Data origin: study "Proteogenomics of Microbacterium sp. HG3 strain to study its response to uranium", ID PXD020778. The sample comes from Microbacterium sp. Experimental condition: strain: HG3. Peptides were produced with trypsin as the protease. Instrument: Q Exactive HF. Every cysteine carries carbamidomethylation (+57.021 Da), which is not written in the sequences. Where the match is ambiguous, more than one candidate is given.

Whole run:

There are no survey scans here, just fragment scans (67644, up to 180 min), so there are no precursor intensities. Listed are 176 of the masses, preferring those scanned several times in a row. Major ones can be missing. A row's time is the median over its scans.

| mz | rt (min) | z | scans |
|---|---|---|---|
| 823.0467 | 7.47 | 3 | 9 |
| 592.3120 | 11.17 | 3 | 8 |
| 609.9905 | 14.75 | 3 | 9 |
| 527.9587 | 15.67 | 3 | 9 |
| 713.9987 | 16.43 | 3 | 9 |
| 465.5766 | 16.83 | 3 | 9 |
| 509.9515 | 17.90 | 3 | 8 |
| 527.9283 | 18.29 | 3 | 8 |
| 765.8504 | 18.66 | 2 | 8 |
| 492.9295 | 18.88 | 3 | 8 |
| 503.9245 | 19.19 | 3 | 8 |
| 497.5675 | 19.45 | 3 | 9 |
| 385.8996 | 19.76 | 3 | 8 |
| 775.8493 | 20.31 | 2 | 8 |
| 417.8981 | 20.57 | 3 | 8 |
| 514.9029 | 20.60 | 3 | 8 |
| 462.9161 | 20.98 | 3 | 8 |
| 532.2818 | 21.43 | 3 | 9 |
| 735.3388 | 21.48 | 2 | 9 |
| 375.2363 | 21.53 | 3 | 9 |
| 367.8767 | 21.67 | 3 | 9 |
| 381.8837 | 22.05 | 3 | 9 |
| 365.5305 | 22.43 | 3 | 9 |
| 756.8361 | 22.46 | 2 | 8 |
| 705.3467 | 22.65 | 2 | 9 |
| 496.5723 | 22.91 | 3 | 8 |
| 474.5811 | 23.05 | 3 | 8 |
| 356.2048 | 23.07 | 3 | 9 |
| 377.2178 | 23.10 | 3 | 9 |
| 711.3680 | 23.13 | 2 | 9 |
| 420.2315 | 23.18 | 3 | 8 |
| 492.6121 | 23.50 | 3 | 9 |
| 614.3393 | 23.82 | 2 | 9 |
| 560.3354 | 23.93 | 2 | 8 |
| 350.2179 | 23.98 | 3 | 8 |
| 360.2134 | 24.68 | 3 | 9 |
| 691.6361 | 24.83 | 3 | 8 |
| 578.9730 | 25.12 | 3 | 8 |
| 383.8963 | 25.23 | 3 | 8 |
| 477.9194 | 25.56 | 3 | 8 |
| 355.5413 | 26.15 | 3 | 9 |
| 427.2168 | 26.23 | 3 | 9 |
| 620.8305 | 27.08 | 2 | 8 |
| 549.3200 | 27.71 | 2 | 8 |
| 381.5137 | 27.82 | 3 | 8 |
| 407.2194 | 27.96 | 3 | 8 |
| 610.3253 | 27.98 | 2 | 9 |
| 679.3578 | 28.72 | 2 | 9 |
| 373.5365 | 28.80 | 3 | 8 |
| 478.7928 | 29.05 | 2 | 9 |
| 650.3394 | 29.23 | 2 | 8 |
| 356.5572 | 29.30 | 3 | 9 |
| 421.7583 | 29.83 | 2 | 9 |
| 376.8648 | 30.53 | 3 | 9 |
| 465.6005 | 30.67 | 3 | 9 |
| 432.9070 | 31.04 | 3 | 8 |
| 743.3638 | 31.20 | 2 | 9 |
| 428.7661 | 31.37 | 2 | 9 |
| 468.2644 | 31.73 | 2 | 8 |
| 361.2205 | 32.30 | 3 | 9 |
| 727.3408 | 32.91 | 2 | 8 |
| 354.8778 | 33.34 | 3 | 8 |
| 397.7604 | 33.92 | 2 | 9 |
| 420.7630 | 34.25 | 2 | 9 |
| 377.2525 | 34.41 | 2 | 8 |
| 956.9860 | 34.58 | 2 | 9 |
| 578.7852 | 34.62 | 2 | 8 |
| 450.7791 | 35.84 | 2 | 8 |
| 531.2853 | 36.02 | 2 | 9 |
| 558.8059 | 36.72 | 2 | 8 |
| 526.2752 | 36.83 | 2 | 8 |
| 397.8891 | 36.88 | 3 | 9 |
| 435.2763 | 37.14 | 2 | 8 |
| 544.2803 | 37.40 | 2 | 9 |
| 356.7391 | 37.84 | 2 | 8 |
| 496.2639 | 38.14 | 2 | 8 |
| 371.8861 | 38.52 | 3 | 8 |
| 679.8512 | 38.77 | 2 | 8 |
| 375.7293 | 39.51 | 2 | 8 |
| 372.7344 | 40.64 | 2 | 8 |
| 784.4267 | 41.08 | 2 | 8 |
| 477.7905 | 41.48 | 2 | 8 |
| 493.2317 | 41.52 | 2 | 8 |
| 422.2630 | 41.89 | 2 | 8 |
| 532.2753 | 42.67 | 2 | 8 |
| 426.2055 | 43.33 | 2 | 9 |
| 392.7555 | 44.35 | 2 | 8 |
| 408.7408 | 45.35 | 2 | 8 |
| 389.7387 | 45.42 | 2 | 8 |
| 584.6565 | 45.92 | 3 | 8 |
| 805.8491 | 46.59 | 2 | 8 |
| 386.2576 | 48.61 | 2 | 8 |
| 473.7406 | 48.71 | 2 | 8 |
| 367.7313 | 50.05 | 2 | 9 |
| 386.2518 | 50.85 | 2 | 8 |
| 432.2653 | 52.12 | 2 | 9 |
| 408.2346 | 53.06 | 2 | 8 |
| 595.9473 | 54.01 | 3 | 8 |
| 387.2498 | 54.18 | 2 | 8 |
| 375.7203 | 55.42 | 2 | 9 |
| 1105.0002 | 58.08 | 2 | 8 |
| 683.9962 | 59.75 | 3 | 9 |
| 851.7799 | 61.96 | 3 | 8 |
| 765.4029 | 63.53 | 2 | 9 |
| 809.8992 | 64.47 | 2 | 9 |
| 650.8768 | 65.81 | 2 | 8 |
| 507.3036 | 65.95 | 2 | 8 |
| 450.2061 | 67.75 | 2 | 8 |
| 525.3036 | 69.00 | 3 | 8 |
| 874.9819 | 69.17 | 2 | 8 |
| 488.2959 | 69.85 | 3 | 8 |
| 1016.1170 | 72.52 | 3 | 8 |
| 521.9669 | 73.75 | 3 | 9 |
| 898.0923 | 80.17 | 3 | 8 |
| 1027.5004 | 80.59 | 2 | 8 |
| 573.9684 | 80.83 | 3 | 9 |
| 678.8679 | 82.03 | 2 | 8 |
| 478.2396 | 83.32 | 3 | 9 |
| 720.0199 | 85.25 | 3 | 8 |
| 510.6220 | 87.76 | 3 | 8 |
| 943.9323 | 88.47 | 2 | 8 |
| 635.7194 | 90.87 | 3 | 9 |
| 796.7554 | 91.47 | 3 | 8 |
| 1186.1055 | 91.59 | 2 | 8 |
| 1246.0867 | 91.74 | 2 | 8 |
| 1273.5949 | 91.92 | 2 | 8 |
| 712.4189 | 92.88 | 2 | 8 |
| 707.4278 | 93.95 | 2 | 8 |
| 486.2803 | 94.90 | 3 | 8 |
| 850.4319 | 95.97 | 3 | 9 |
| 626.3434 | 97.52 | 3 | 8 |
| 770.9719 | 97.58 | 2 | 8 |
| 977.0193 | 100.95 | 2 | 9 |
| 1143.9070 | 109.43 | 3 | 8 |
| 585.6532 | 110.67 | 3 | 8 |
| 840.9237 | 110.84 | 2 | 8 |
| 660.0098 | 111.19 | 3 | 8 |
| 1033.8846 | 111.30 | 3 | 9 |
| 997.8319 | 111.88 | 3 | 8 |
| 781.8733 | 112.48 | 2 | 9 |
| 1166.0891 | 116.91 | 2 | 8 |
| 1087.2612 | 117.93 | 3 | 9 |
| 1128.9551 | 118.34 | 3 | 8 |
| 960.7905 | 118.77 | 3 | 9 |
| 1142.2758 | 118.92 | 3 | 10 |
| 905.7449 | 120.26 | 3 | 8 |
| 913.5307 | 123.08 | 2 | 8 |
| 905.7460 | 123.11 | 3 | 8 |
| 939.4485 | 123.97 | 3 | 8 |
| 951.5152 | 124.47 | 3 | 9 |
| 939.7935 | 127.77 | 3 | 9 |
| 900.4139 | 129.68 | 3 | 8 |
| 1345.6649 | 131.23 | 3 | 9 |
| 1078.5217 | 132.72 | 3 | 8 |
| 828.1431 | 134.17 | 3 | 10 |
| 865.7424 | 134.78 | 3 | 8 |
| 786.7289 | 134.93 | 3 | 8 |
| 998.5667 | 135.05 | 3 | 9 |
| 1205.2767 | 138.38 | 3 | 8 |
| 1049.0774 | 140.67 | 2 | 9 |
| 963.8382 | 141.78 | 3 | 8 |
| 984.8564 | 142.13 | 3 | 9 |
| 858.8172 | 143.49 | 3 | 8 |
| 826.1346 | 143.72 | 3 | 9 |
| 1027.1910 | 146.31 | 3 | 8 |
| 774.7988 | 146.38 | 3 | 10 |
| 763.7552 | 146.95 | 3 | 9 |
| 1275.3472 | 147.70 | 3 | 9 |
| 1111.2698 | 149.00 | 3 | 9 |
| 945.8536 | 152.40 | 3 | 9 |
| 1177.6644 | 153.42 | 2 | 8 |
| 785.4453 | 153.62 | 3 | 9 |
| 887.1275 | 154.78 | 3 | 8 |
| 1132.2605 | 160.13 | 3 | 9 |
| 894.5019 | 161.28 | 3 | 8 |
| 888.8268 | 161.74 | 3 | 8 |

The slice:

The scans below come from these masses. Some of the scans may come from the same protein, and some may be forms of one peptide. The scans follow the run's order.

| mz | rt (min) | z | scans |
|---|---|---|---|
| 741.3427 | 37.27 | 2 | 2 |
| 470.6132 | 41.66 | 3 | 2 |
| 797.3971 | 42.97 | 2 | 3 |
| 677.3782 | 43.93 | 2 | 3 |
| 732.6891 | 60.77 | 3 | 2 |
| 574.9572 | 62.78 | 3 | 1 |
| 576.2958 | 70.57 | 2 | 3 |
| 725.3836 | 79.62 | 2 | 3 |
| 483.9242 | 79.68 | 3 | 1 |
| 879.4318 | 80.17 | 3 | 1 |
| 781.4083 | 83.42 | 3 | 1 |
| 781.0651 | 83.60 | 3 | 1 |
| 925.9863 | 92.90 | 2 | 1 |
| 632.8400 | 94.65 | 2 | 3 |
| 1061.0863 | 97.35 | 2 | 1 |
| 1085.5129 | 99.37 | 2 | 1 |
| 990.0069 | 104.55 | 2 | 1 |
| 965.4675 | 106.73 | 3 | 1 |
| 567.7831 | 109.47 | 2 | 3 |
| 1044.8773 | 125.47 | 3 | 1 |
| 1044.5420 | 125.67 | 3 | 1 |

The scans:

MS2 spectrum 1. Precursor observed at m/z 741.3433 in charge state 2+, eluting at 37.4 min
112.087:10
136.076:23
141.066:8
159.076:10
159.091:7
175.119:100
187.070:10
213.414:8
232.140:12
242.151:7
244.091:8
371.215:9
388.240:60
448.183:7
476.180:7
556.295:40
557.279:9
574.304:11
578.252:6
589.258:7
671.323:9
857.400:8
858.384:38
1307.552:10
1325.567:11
Peak labels:
ion	m/z
y1	175.119
y3	388.240
y5	574.304
b2	187.070
b3	244.091
b12	1307.552
y3-NH3	371.215
y5-H2O	556.295
y5-NH3	557.279
y6-H2O	671.323
y7-H2O	857.400
y7-NH3	858.384
b5-H2O	476.180
b6-H2O	589.258
a2	159.076
immonium R-NH3	112.087
immonium Y	136.076
immonium W	159.091
Ranked matches:
#1 GEGSYLWDADGRR: 0.90
From: Acetylornithine aminotransferase (argD, A0A4Y4B7L6, Microbacterium maritypicum)

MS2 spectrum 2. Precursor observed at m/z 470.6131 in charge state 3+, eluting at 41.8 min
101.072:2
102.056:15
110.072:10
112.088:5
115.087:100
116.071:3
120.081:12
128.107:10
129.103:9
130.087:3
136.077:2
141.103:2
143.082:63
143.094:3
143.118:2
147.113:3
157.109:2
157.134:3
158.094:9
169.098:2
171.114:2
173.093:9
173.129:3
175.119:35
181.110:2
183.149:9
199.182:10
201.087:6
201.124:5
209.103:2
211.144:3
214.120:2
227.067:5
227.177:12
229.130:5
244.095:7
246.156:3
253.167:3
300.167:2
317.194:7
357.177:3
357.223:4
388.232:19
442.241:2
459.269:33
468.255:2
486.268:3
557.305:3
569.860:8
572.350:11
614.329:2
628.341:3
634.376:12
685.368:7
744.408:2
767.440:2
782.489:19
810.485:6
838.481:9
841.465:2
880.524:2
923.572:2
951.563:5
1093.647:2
Peak labels:
ion	m/z
y1	175.119
y2	246.156
y3	317.194
y4	388.232
y5	459.269
y6	572.350
y8	782.489
y11++	569.860
y12++	634.376
b2	143.082
b6	628.341
b8	838.481
b9	951.563
b11	1093.647
y1-H2O	157.109
y1-NH3	158.094
y2-NH3	229.130
y3-NH3	300.167
y5-NH3	442.241
a2	115.087
a8	810.485
a9	923.572
int. AE-CO	173.093
int. SL-CO	173.129
int. PI-CO	183.149
int. II-CO	199.182
int. AE	201.087
int. SL	201.124
int. PI	211.144
int. AAA	214.120
int. II	227.177
int. SLR	357.223
int. ESLR	486.268
immonium E	102.056
immonium R-NH3	112.088
Ranked matches:
#1 AAESLRPIIAAAAR: 0.99

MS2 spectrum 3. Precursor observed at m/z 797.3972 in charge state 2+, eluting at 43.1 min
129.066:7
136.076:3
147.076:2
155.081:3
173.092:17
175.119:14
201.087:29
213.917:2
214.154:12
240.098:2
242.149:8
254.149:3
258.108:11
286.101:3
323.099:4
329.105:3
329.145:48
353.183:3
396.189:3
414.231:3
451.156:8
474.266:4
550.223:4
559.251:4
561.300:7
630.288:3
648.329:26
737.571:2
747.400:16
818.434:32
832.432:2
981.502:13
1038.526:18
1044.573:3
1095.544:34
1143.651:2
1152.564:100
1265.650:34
Peak labels:
ion	m/z
y1	175.119
y4	474.266
y5	561.300
y6	648.329
y7	747.400
y8	818.434
y9	981.502
y10	1038.526
y11	1095.544
y12	1152.564
y13	1265.650
b2	201.087
b3	329.145
a2	173.092
int. QL-CO	214.154
int. EQ-H2O	240.098
int. QL	242.149
int. EQ	258.108
immonium Y	136.076
Ranked matches:
#1 AEQLGGGYAVSSGIER: 0.99
From: D-inositol 3-phosphate glycosyltransferase (glgA, A0AAD3X532, Microbacterium maritypicum)

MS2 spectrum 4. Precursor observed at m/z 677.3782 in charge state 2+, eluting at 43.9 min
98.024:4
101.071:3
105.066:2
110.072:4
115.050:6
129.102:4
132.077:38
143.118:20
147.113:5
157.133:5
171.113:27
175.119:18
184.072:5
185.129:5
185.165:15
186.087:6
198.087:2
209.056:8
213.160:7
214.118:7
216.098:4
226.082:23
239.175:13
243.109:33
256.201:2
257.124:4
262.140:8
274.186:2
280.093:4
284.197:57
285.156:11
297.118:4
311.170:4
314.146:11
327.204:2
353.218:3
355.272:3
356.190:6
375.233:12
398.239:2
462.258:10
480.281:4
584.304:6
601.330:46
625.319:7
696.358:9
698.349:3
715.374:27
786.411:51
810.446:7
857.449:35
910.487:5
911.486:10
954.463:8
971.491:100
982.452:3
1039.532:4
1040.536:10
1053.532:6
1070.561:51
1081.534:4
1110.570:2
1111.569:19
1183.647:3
Peak labels:
ion	m/z
y1	175.119
y2	274.186
y3	375.233
y5	601.330
y6	715.374
y7	786.411
y8	857.449
y9	971.491
y10	1070.561
y11	1183.647
b2	171.113
b3	284.197
y5-NH3	584.304
y6-NH3	698.349
y9-NH3	954.463
y10-NH3	1053.532
b5-NH3	480.281
a2	143.118
a3	256.201
int. IV-CO	185.165
int. NA	186.087
int. IV	213.160
int. VN	214.118
int. NAA	257.124
int. VNA	285.156
int. IVN	327.204
int. VNAA	356.190
int. IVNA	398.239
Ranked matches:
#1 GLIVNAANPETVR: 0.99
From: Acetylornithine aminotransferase (argD, A0A4Y4B7L6, Microbacterium maritypicum)
Looks chimeric with: NQAETLAYSIDK/2 at m/z 676.84, with y1 147.113, b2 243.109, y2 262.140, b3 314.146, y4 462.258, y5 625.319, y6 696.358, y8 910.487, y9 1039.532, y10 1110.570

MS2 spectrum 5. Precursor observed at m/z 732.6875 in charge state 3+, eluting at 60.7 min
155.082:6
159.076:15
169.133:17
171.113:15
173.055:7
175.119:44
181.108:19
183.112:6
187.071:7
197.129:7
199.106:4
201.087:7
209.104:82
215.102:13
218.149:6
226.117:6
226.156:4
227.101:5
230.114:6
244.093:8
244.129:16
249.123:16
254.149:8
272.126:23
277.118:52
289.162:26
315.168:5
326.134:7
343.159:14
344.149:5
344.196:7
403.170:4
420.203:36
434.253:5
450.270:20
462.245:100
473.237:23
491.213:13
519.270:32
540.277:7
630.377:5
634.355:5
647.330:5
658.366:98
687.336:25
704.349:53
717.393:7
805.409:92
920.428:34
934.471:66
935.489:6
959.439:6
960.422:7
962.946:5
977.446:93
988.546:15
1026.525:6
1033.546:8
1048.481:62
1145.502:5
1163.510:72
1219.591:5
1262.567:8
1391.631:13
Peak labels:
ion	m/z
y1	175.119
y2	289.162
y3	420.203
y4	519.270
y5	647.330
y6	704.349
y8	920.428
y9	977.446
y10	1048.481
y11	1163.510
y12	1262.567
b2	209.104
b5	462.245
b7	658.366
b9	934.471
b10	1033.546
y9-H2O	959.439
y9-NH3	960.422
y11-H2O	1145.502
a2	181.108
a5	434.253
int. PG	155.082
int. TG	159.076
int. VP-CO	169.133
int. GD	173.055
int. DA	187.071
int. VP	197.129
int. VD	215.102
int. APG	226.117
int. DAG	244.093
int. FE-CO	249.123
int. PGV	254.149
int. FE	277.118
int. VDAG	343.159
int. PVF	344.196
int. PGVPV	450.270
int. PVFE	473.237
int. FEVD	491.213
int. PVFEVD	687.336
Ranked matches:
#1 HAPGVPVFEVDAGDTGQVMNR: 0.99

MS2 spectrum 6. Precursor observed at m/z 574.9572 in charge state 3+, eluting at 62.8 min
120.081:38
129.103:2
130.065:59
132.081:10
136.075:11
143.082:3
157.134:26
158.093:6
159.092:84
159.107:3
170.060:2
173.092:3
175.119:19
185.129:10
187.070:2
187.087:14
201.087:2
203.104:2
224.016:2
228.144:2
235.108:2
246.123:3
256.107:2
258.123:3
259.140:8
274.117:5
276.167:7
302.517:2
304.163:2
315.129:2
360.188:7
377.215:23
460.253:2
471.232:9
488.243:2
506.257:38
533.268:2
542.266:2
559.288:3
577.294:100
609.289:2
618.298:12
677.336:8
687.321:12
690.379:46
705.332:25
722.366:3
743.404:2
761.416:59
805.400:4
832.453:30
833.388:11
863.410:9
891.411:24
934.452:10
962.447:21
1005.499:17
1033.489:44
Peak labels:
ion	m/z
y1	175.119
y2	276.167
y3	377.215
y4	506.257
y5	577.294
y6	690.379
y7	761.416
y8	832.453
b2	228.144
b4	471.232
b5	618.298
b6	705.332
b7	891.411
b8	962.447
b9	1033.489
y1-NH3	158.093
y2-NH3	259.140
y3-NH3	360.188
y4-H2O	488.243
y5-H2O	559.288
y7-H2O	743.404
b6-H2O	687.321
a6	677.336
a8	934.452
int. AA	143.082
int. AI-CO	157.134
int. AE-CO	173.092
int. AI	185.129
int. AE	201.087
int. TT	203.104
int. FS	235.108
int. SW-CO	246.123
int. SW-H2O	256.107
int. WA	258.123
int. SW	274.117
immonium F	120.081
immonium W	159.092
Ranked matches:
#1 ARNEFSWAAIAETTR: 0.99
From: D-inositol 3-phosphate glycosyltransferase (glgA, A0AAD3X532, Microbacterium maritypicum)

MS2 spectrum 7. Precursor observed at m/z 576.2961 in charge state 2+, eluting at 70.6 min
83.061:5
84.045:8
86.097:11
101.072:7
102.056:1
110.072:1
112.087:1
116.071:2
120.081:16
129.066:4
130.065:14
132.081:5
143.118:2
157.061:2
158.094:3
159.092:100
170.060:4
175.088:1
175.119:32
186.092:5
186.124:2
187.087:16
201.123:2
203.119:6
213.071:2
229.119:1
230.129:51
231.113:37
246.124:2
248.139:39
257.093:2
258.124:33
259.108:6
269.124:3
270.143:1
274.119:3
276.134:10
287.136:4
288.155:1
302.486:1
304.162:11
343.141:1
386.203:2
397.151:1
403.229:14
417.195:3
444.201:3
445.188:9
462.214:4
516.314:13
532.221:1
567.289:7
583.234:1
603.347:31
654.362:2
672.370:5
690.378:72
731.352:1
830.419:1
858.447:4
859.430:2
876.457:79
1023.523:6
Peak labels:
ion	m/z
y1	175.119
y2	304.162
y3	403.229
y4	516.314
y5	603.347
y6	690.378
y7	876.457
y8	1023.523
b2	276.134
b3	462.214
y1-NH3	158.094
y2-NH3	287.136
y3-NH3	386.203
y6-H2O	672.370
y7-H2O	858.447
y7-NH3	859.430
b2-H2O	258.124
b2-NH3	259.108
b3-H2O	444.201
b3-NH3	445.188
b4-NH3	532.221
b6-H2O	731.352
b7-H2O	830.419
a1	101.072
a2	248.139
precursor-H2O++	567.289
int. SL	201.123
int. VE	229.119
int. WS-CO	246.124
int. SSL-H2O	270.143
int. WS	274.119
int. SSL	288.155
immonium E-H2O	84.045
immonium L/I	86.097
immonium E	102.056
immonium R-NH3	112.087
immonium F	120.081
immonium W	159.092
Ranked matches:
#1 QFWSSLVER: 0.99

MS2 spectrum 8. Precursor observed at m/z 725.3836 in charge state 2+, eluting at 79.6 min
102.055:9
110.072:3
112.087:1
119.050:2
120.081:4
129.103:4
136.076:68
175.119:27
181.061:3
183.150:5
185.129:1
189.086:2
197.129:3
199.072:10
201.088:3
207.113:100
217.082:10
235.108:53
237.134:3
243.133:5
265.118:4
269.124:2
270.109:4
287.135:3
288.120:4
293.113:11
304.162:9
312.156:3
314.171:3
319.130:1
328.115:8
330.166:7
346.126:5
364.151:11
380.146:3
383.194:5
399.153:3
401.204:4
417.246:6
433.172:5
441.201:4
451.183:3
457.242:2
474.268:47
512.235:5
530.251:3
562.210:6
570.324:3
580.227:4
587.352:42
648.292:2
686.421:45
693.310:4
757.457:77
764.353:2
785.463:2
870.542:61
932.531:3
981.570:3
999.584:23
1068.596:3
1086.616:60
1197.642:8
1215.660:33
Peak labels:
ion	m/z
y1	175.119
y2	304.162
y3	417.246
y4	474.268
y5	587.352
y6	686.421
y7	757.457
y8	870.542
y9	999.584
y10	1086.616
y11	1215.660
b2	235.108
b3	364.151
b4	451.183
b5	580.227
b6	693.310
b7	764.353
y2-NH3	287.135
y4-NH3	457.242
y5-NH3	570.324
y9-H2O	981.570
y11-H2O	1197.642
b4-H2O	433.172
b5-H2O	562.210
a2	207.113
int. LA	185.129
int. ES-CO	189.086
int. ES-H2O	199.072
int. ES	217.082
int. EL	243.133
int. YE-CO	265.118
int. YE	293.113
int. SEL-H2O	312.156
int. ELA	314.171
int. ESE-H2O	328.115
int. SEL	330.166
int. ESE	346.126
int. YES	380.146
int. SELA	401.204
immonium E	102.055
immonium R-NH3	112.087
immonium Y	136.076
Ranked matches:
#1 AYESELAVLGIER: 0.99

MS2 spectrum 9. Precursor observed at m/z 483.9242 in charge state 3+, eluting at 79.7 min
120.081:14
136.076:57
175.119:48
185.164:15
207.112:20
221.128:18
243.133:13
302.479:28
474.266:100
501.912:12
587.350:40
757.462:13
The same neutral mass as scan 8, at another charge and at about the same time. The peaks in common include that scan's y1, y4, y5 and y7.
Peak labels:
ion	m/z
y1	175.119
y4	474.266
y5	587.350
y7	757.462
a2	207.112
int. EL	243.133
immonium Y	136.076
Ranked matches:
#1 AYESELAVLGIER: 0.90

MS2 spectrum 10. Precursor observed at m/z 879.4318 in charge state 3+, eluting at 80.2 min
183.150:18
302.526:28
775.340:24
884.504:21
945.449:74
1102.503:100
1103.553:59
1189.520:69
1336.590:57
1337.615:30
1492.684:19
Peak labels:
ion	m/z
y9	1102.503
y10	1189.520
y11	1336.590
y13	1492.684
b7	775.340
b9	945.449
Ranked matches:
#1 M[Oxidation]RGEVDAVAVVGVFSPIDESQEER as its M+1 isotope: 0.90

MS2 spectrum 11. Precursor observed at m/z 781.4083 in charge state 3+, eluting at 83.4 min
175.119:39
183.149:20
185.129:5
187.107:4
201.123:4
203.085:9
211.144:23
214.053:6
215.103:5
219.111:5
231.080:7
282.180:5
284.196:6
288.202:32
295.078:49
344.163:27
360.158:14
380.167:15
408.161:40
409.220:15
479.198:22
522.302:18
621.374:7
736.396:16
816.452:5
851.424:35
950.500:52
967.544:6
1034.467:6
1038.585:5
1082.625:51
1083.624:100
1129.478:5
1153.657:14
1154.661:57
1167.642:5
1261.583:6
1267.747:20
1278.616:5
Peak labels:
ion	m/z
y1	175.119
y3	409.220
y4	522.302
y5	621.374
y6	736.396
y7	851.424
y8	950.500
b12	1278.616
b12-NH3	1261.583
int. VIA	284.196
Ranked matches:
#1 AKYSLMLNENGGIVDDVIAYR as its M+1 isotope: 0.85
#2 something else: 0.15

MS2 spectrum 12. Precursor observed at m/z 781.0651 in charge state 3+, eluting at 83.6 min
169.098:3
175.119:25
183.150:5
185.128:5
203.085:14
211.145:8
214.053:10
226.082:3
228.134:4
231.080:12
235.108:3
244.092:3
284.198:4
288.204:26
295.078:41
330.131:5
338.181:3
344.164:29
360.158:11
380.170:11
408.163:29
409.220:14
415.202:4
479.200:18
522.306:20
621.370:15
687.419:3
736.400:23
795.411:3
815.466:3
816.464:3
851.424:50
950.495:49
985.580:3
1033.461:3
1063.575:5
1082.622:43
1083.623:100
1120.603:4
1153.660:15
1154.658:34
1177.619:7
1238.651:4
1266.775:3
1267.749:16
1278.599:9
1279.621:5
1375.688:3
Peak labels:
ion	m/z
y1	175.119
y2	338.181
y3	409.220
y4	522.306
y5	621.370
y6	736.400
y7	851.424
y8	950.495
y9	1063.575
y10	1120.603
y11	1177.619
b12	1278.599
int. GGI	228.134
int. VIA	284.198
int. VDD	330.131
Ranked matches:
#1 AKYSLMLNENGGIVDDVIAYR: 0.99

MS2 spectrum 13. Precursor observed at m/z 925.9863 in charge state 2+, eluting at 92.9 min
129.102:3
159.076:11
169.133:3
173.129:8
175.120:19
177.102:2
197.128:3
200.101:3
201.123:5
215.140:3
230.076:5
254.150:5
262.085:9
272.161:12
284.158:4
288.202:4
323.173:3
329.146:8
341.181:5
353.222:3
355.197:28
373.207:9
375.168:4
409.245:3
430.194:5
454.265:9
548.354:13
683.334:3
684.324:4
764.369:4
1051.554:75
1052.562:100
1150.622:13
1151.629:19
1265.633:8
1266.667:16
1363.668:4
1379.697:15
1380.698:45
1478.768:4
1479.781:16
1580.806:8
Peak labels:
ion	m/z
y1	175.120
y2	288.202
y4	548.354
y8	1051.554
y9	1150.622
y11	1379.697
y12	1478.768
b2	159.076
b3	272.161
b4	373.207
b3-H2O	254.150
b4-H2O	355.197
b5-H2O	454.265
b7-H2O	683.334
b7-NH3	684.324
int. VP-CO	169.133
int. TV-CO	173.129
int. VP	197.128
int. TV	201.123
int. LT	215.140
int. ND	230.076
int. VND	329.146
int. TVND	430.194
Ranked matches:
#1 TGLTVNDVPQYDLFIR: 0.99

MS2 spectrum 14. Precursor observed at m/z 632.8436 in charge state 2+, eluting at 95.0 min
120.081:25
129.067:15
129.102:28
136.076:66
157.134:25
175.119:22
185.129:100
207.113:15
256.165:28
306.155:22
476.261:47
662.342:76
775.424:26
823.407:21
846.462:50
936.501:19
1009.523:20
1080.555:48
Peak labels:
ion	m/z
y1	175.119
y4	476.261
y5	662.342
y6	775.424
y7	846.462
y8	1009.523
y9	1080.555
b2	185.129
b3	256.165
a2	157.134
immonium F	120.081
immonium Y	136.076
Ranked matches:
#1 IAAYAIWPFGR: 0.99
From: YccF domain-containing protein (NMQ05_05390, A0ACD4B9F0, Microbacterium maritypicum)

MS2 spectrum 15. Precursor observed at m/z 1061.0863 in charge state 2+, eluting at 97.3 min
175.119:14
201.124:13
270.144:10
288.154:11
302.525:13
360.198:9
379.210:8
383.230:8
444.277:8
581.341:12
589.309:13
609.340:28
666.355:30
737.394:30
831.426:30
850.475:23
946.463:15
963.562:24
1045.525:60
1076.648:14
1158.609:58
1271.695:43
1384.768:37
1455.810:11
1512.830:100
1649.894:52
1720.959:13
Peak labels:
ion	m/z
y1	175.119
y4	360.198
y6	589.309
y8	831.426
y9	946.463
y10	1045.525
y11	1158.609
y12	1271.695
y13	1384.768
y14	1455.810
y15	1512.830
y16	1649.894
b2	201.124
b3	288.154
b6	609.340
b7	666.355
b8	737.394
b9	850.475
b10	963.562
b11	1076.648
b3-H2O	270.144
b4-H2O	383.230
a6	581.341
int. LAHG	379.210
Ranked matches:
#1 SLSLAHGALLIVDEIQTGAGR: 0.99
From: Acetylornithine aminotransferase (argD, A0A4Y4B7L6, Microbacterium maritypicum)

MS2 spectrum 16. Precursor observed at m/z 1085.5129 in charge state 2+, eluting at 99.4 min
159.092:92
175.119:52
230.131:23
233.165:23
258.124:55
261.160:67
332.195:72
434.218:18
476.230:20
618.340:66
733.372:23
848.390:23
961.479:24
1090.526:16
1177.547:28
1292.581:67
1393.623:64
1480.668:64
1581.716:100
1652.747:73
Peak labels:
ion	m/z
y1	175.119
y3	434.218
y5	618.340
y6	733.372
y7	848.390
y8	961.479
y9	1090.526
y10	1177.547
y11	1292.581
y12	1393.623
y13	1480.668
y14	1581.716
y15	1652.747
b2	261.160
b3	332.195
a2	233.165
int. AW-CO	230.131
int. AW	258.124
int. FAWA	476.230
immonium W	159.092
Ranked matches:
#1 IFAWATSTDSEIDDALMQR: 0.99

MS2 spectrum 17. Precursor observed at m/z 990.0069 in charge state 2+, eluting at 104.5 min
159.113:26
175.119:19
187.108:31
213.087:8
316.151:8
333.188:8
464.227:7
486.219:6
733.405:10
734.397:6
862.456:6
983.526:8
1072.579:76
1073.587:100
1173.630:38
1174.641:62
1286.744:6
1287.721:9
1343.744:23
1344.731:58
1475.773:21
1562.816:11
Peak labels: no ion series assigned
Ranked matches: no peptide assigned
Seems to contain ions of: SVETSMGLTPLEGLVMGTR/2 at m/z 989.51, with y1 175.119, b2 187.108, b3 316.151, y3 333.188, y4 464.227, y7 733.405, y10 1072.579, y11 1173.630, y13 1343.744

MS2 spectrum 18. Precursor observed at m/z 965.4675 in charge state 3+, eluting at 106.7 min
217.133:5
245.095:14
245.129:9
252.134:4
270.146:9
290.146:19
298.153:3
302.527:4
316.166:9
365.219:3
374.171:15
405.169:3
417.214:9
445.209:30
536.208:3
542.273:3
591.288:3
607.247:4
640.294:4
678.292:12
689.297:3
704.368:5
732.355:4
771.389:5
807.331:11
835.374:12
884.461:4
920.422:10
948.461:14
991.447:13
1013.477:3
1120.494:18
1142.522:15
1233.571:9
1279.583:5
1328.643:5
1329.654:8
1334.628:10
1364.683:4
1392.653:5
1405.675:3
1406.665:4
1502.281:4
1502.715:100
Peak labels:
ion	m/z
y2	290.146
y3	405.169
y4	536.208
y5	607.247
y6	678.292
y7	807.331
y8	920.422
y9	991.447
y10	1120.494
y11	1233.571
y12	1334.628
y13	1405.675
y14	1502.715
b3	316.166
b4	445.209
b6	689.297
b10	1013.477
b11	1142.522
b12	1279.583
b12++	640.294
b13	1392.653
b3-H2O	298.153
a4	417.214
int. PF-CO	217.133
int. PM[Oxidation]	245.095
int. PF	245.129
int. PAT-H2O	252.134
int. PAT	270.146
int. PFE	374.171
int. PAGVEH	591.288
Ranked matches:
#1 APFEPM[Oxidation]PAGVEHIPATIEALEAAMDDR: 0.90
From: Acetylornithine aminotransferase (argD, A0A4Y4B7L6, Microbacterium maritypicum)

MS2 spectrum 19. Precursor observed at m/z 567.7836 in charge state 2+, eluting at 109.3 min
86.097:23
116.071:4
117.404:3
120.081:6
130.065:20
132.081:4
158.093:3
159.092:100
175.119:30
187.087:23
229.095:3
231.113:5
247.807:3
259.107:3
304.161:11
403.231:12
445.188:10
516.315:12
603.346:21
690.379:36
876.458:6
Compared with scan 7, this peptide measures about 17.03 Da lighter. The peaks in common include that scan's y1, y2, y3, y4, y5, y6 and y7. Shifted by that mass: that scan's b2 to 259.107, b3 to 445.188.
Peak labels:
ion	m/z
y1	175.119
y2	304.161
y3	403.231
y4	516.315
y5	603.346
y6	690.379
y7	876.458
b2	259.107
b3	445.188
y1-NH3	158.093
a2	231.113
immonium L/I	86.097
immonium F	120.081
immonium W	159.092
Ranked matches:
#1 [Gln->pyro-Glu]-QFWSSLVER: 0.99

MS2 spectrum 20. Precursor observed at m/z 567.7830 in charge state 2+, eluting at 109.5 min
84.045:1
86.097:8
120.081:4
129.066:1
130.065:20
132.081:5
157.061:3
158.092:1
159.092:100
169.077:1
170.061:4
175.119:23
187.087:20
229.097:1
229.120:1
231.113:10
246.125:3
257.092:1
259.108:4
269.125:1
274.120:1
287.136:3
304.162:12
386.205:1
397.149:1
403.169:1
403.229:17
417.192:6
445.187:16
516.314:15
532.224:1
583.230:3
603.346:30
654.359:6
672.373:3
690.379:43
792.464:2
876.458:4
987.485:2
The same precursor as scan 19 and at about the same time. Recurring here: that scan's b3, y1, y2, y3, y4, y5, y6 and y7.
Peak labels:
ion	m/z
y1	175.119
y2	304.162
y3	403.229
y4	516.314
y5	603.346
y6	690.379
y7	876.458
b2	259.108
b3	445.187
b4	532.224
y1-NH3	158.092
y2-NH3	287.136
y3-NH3	386.205
y6-H2O	672.373
a1	84.045
a2	231.113
a3	417.192
int. VE	229.120
int. WS-CO	246.125
int. WS	274.120
immonium L/I	86.097
immonium F	120.081
immonium W	159.092
Ranked matches:
#1 [Gln->pyro-Glu]-QFWSSLVER: 0.99

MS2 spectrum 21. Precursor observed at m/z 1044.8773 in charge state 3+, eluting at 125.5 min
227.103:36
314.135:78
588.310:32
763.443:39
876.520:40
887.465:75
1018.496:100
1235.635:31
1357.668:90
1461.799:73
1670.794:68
Peak labels:
ion	m/z
y5	588.310
y8	887.465
y9	1018.496
y12	1357.668
y15	1670.794
b14	1461.799
int. PE	227.103
int. PDT	314.135
Ranked matches:
#1 LLPPEVQLVLCAGAPDTPEIMAEVQEGVR as its M+1 isotope: 0.60
#2 something else: 0.40
From: D-inositol 3-phosphate glycosyltransferase (glgA, A0AAD3X532, Microbacterium maritypicum), if the peptide is right

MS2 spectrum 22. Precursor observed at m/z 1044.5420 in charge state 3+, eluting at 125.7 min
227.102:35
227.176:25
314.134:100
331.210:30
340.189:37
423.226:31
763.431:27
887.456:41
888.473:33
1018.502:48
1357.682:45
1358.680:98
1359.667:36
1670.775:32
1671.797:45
Peak labels:
ion	m/z
y3	331.210
y8	887.456
y9	1018.502
y12	1357.682
b2	227.176
int. PDT	314.134
int. PEI	340.189
int. PPEV	423.226
Ranked matches:
#1 LLPPEVQLVLCAGAPDTPEIMAEVQEGVR: 0.60
#2 something else: 0.40
From: D-inositol 3-phosphate glycosyltransferase (glgA, A0AAD3X532, Microbacterium maritypicum), if the peptide is right

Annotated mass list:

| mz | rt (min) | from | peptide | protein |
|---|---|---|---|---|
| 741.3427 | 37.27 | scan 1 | GEGSYLWDADGRR | argD |
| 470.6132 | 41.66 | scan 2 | AAESLRPIIAAAAR | - |
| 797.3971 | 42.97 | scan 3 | AEQLGGGYAVSSGIER | glgA |
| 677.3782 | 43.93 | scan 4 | GLIVNAANPETVR | argD |
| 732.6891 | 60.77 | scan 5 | HAPGVPVFEVDAGDTGQVMNR | - |
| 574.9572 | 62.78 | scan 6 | ARNEFSWAAIAETTR | glgA |
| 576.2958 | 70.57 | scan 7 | QFWSSLVER | - |
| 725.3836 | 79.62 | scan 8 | AYESELAVLGIER | - |
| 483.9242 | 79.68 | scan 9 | AYESELAVLGIER | - |
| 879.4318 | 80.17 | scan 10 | M[Oxidation]RGEVDAVAVVGVFSPIDESQEER as its M+1 isotope | - |
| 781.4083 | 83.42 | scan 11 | AKYSLMLNENGGIVDDVIAYR as its M+1 isotope | - |
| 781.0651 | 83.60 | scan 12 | AKYSLMLNENGGIVDDVIAYR | - |
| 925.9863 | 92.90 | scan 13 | TGLTVNDVPQYDLFIR | - |
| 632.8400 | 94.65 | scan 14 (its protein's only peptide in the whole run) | IAAYAIWPFGR | YccF domain-containing protein (A0ACD4B9F0) (rests on one peptide) |
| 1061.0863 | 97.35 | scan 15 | SLSLAHGALLIVDEIQTGAGR | argD |
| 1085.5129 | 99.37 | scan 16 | IFAWATSTDSEIDDALMQR | - |
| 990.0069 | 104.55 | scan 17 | unlabelled | - |
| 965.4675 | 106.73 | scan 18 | APFEPM[Oxidation]PAGVEHIPATIEALEAAMDDR | argD |
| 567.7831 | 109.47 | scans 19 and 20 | [Gln->pyro-Glu]-QFWSSLVER | - |
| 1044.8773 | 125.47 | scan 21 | LLPPEVQLVLCAGAPDTPEIMAEVQEGVR as its M+1 isotope (uncertain) | glgA, if the peptide is right |
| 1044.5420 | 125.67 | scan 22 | LLPPEVQLVLCAGAPDTPEIMAEVQEGVR (uncertain) | glgA, if the peptide is right |

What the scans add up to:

- Scans 1, 4, 15 and 18: 4 peptides of Acetylornithine aminotransferase (argD, A0A4Y4B7L6, Microbacterium maritypicum). These scans cover residues 26-38, 153-179, 207-227 and 353-365 of its 401 residues.
- Scans 3 and 6: 2 peptides of D-inositol 3-phosphate glycosyltransferase (glgA, A0AAD3X532, Microbacterium maritypicum). These scans cover residues 121-136 and 372-386 of its 394 residues. Scans 21 and 22 may belong here too.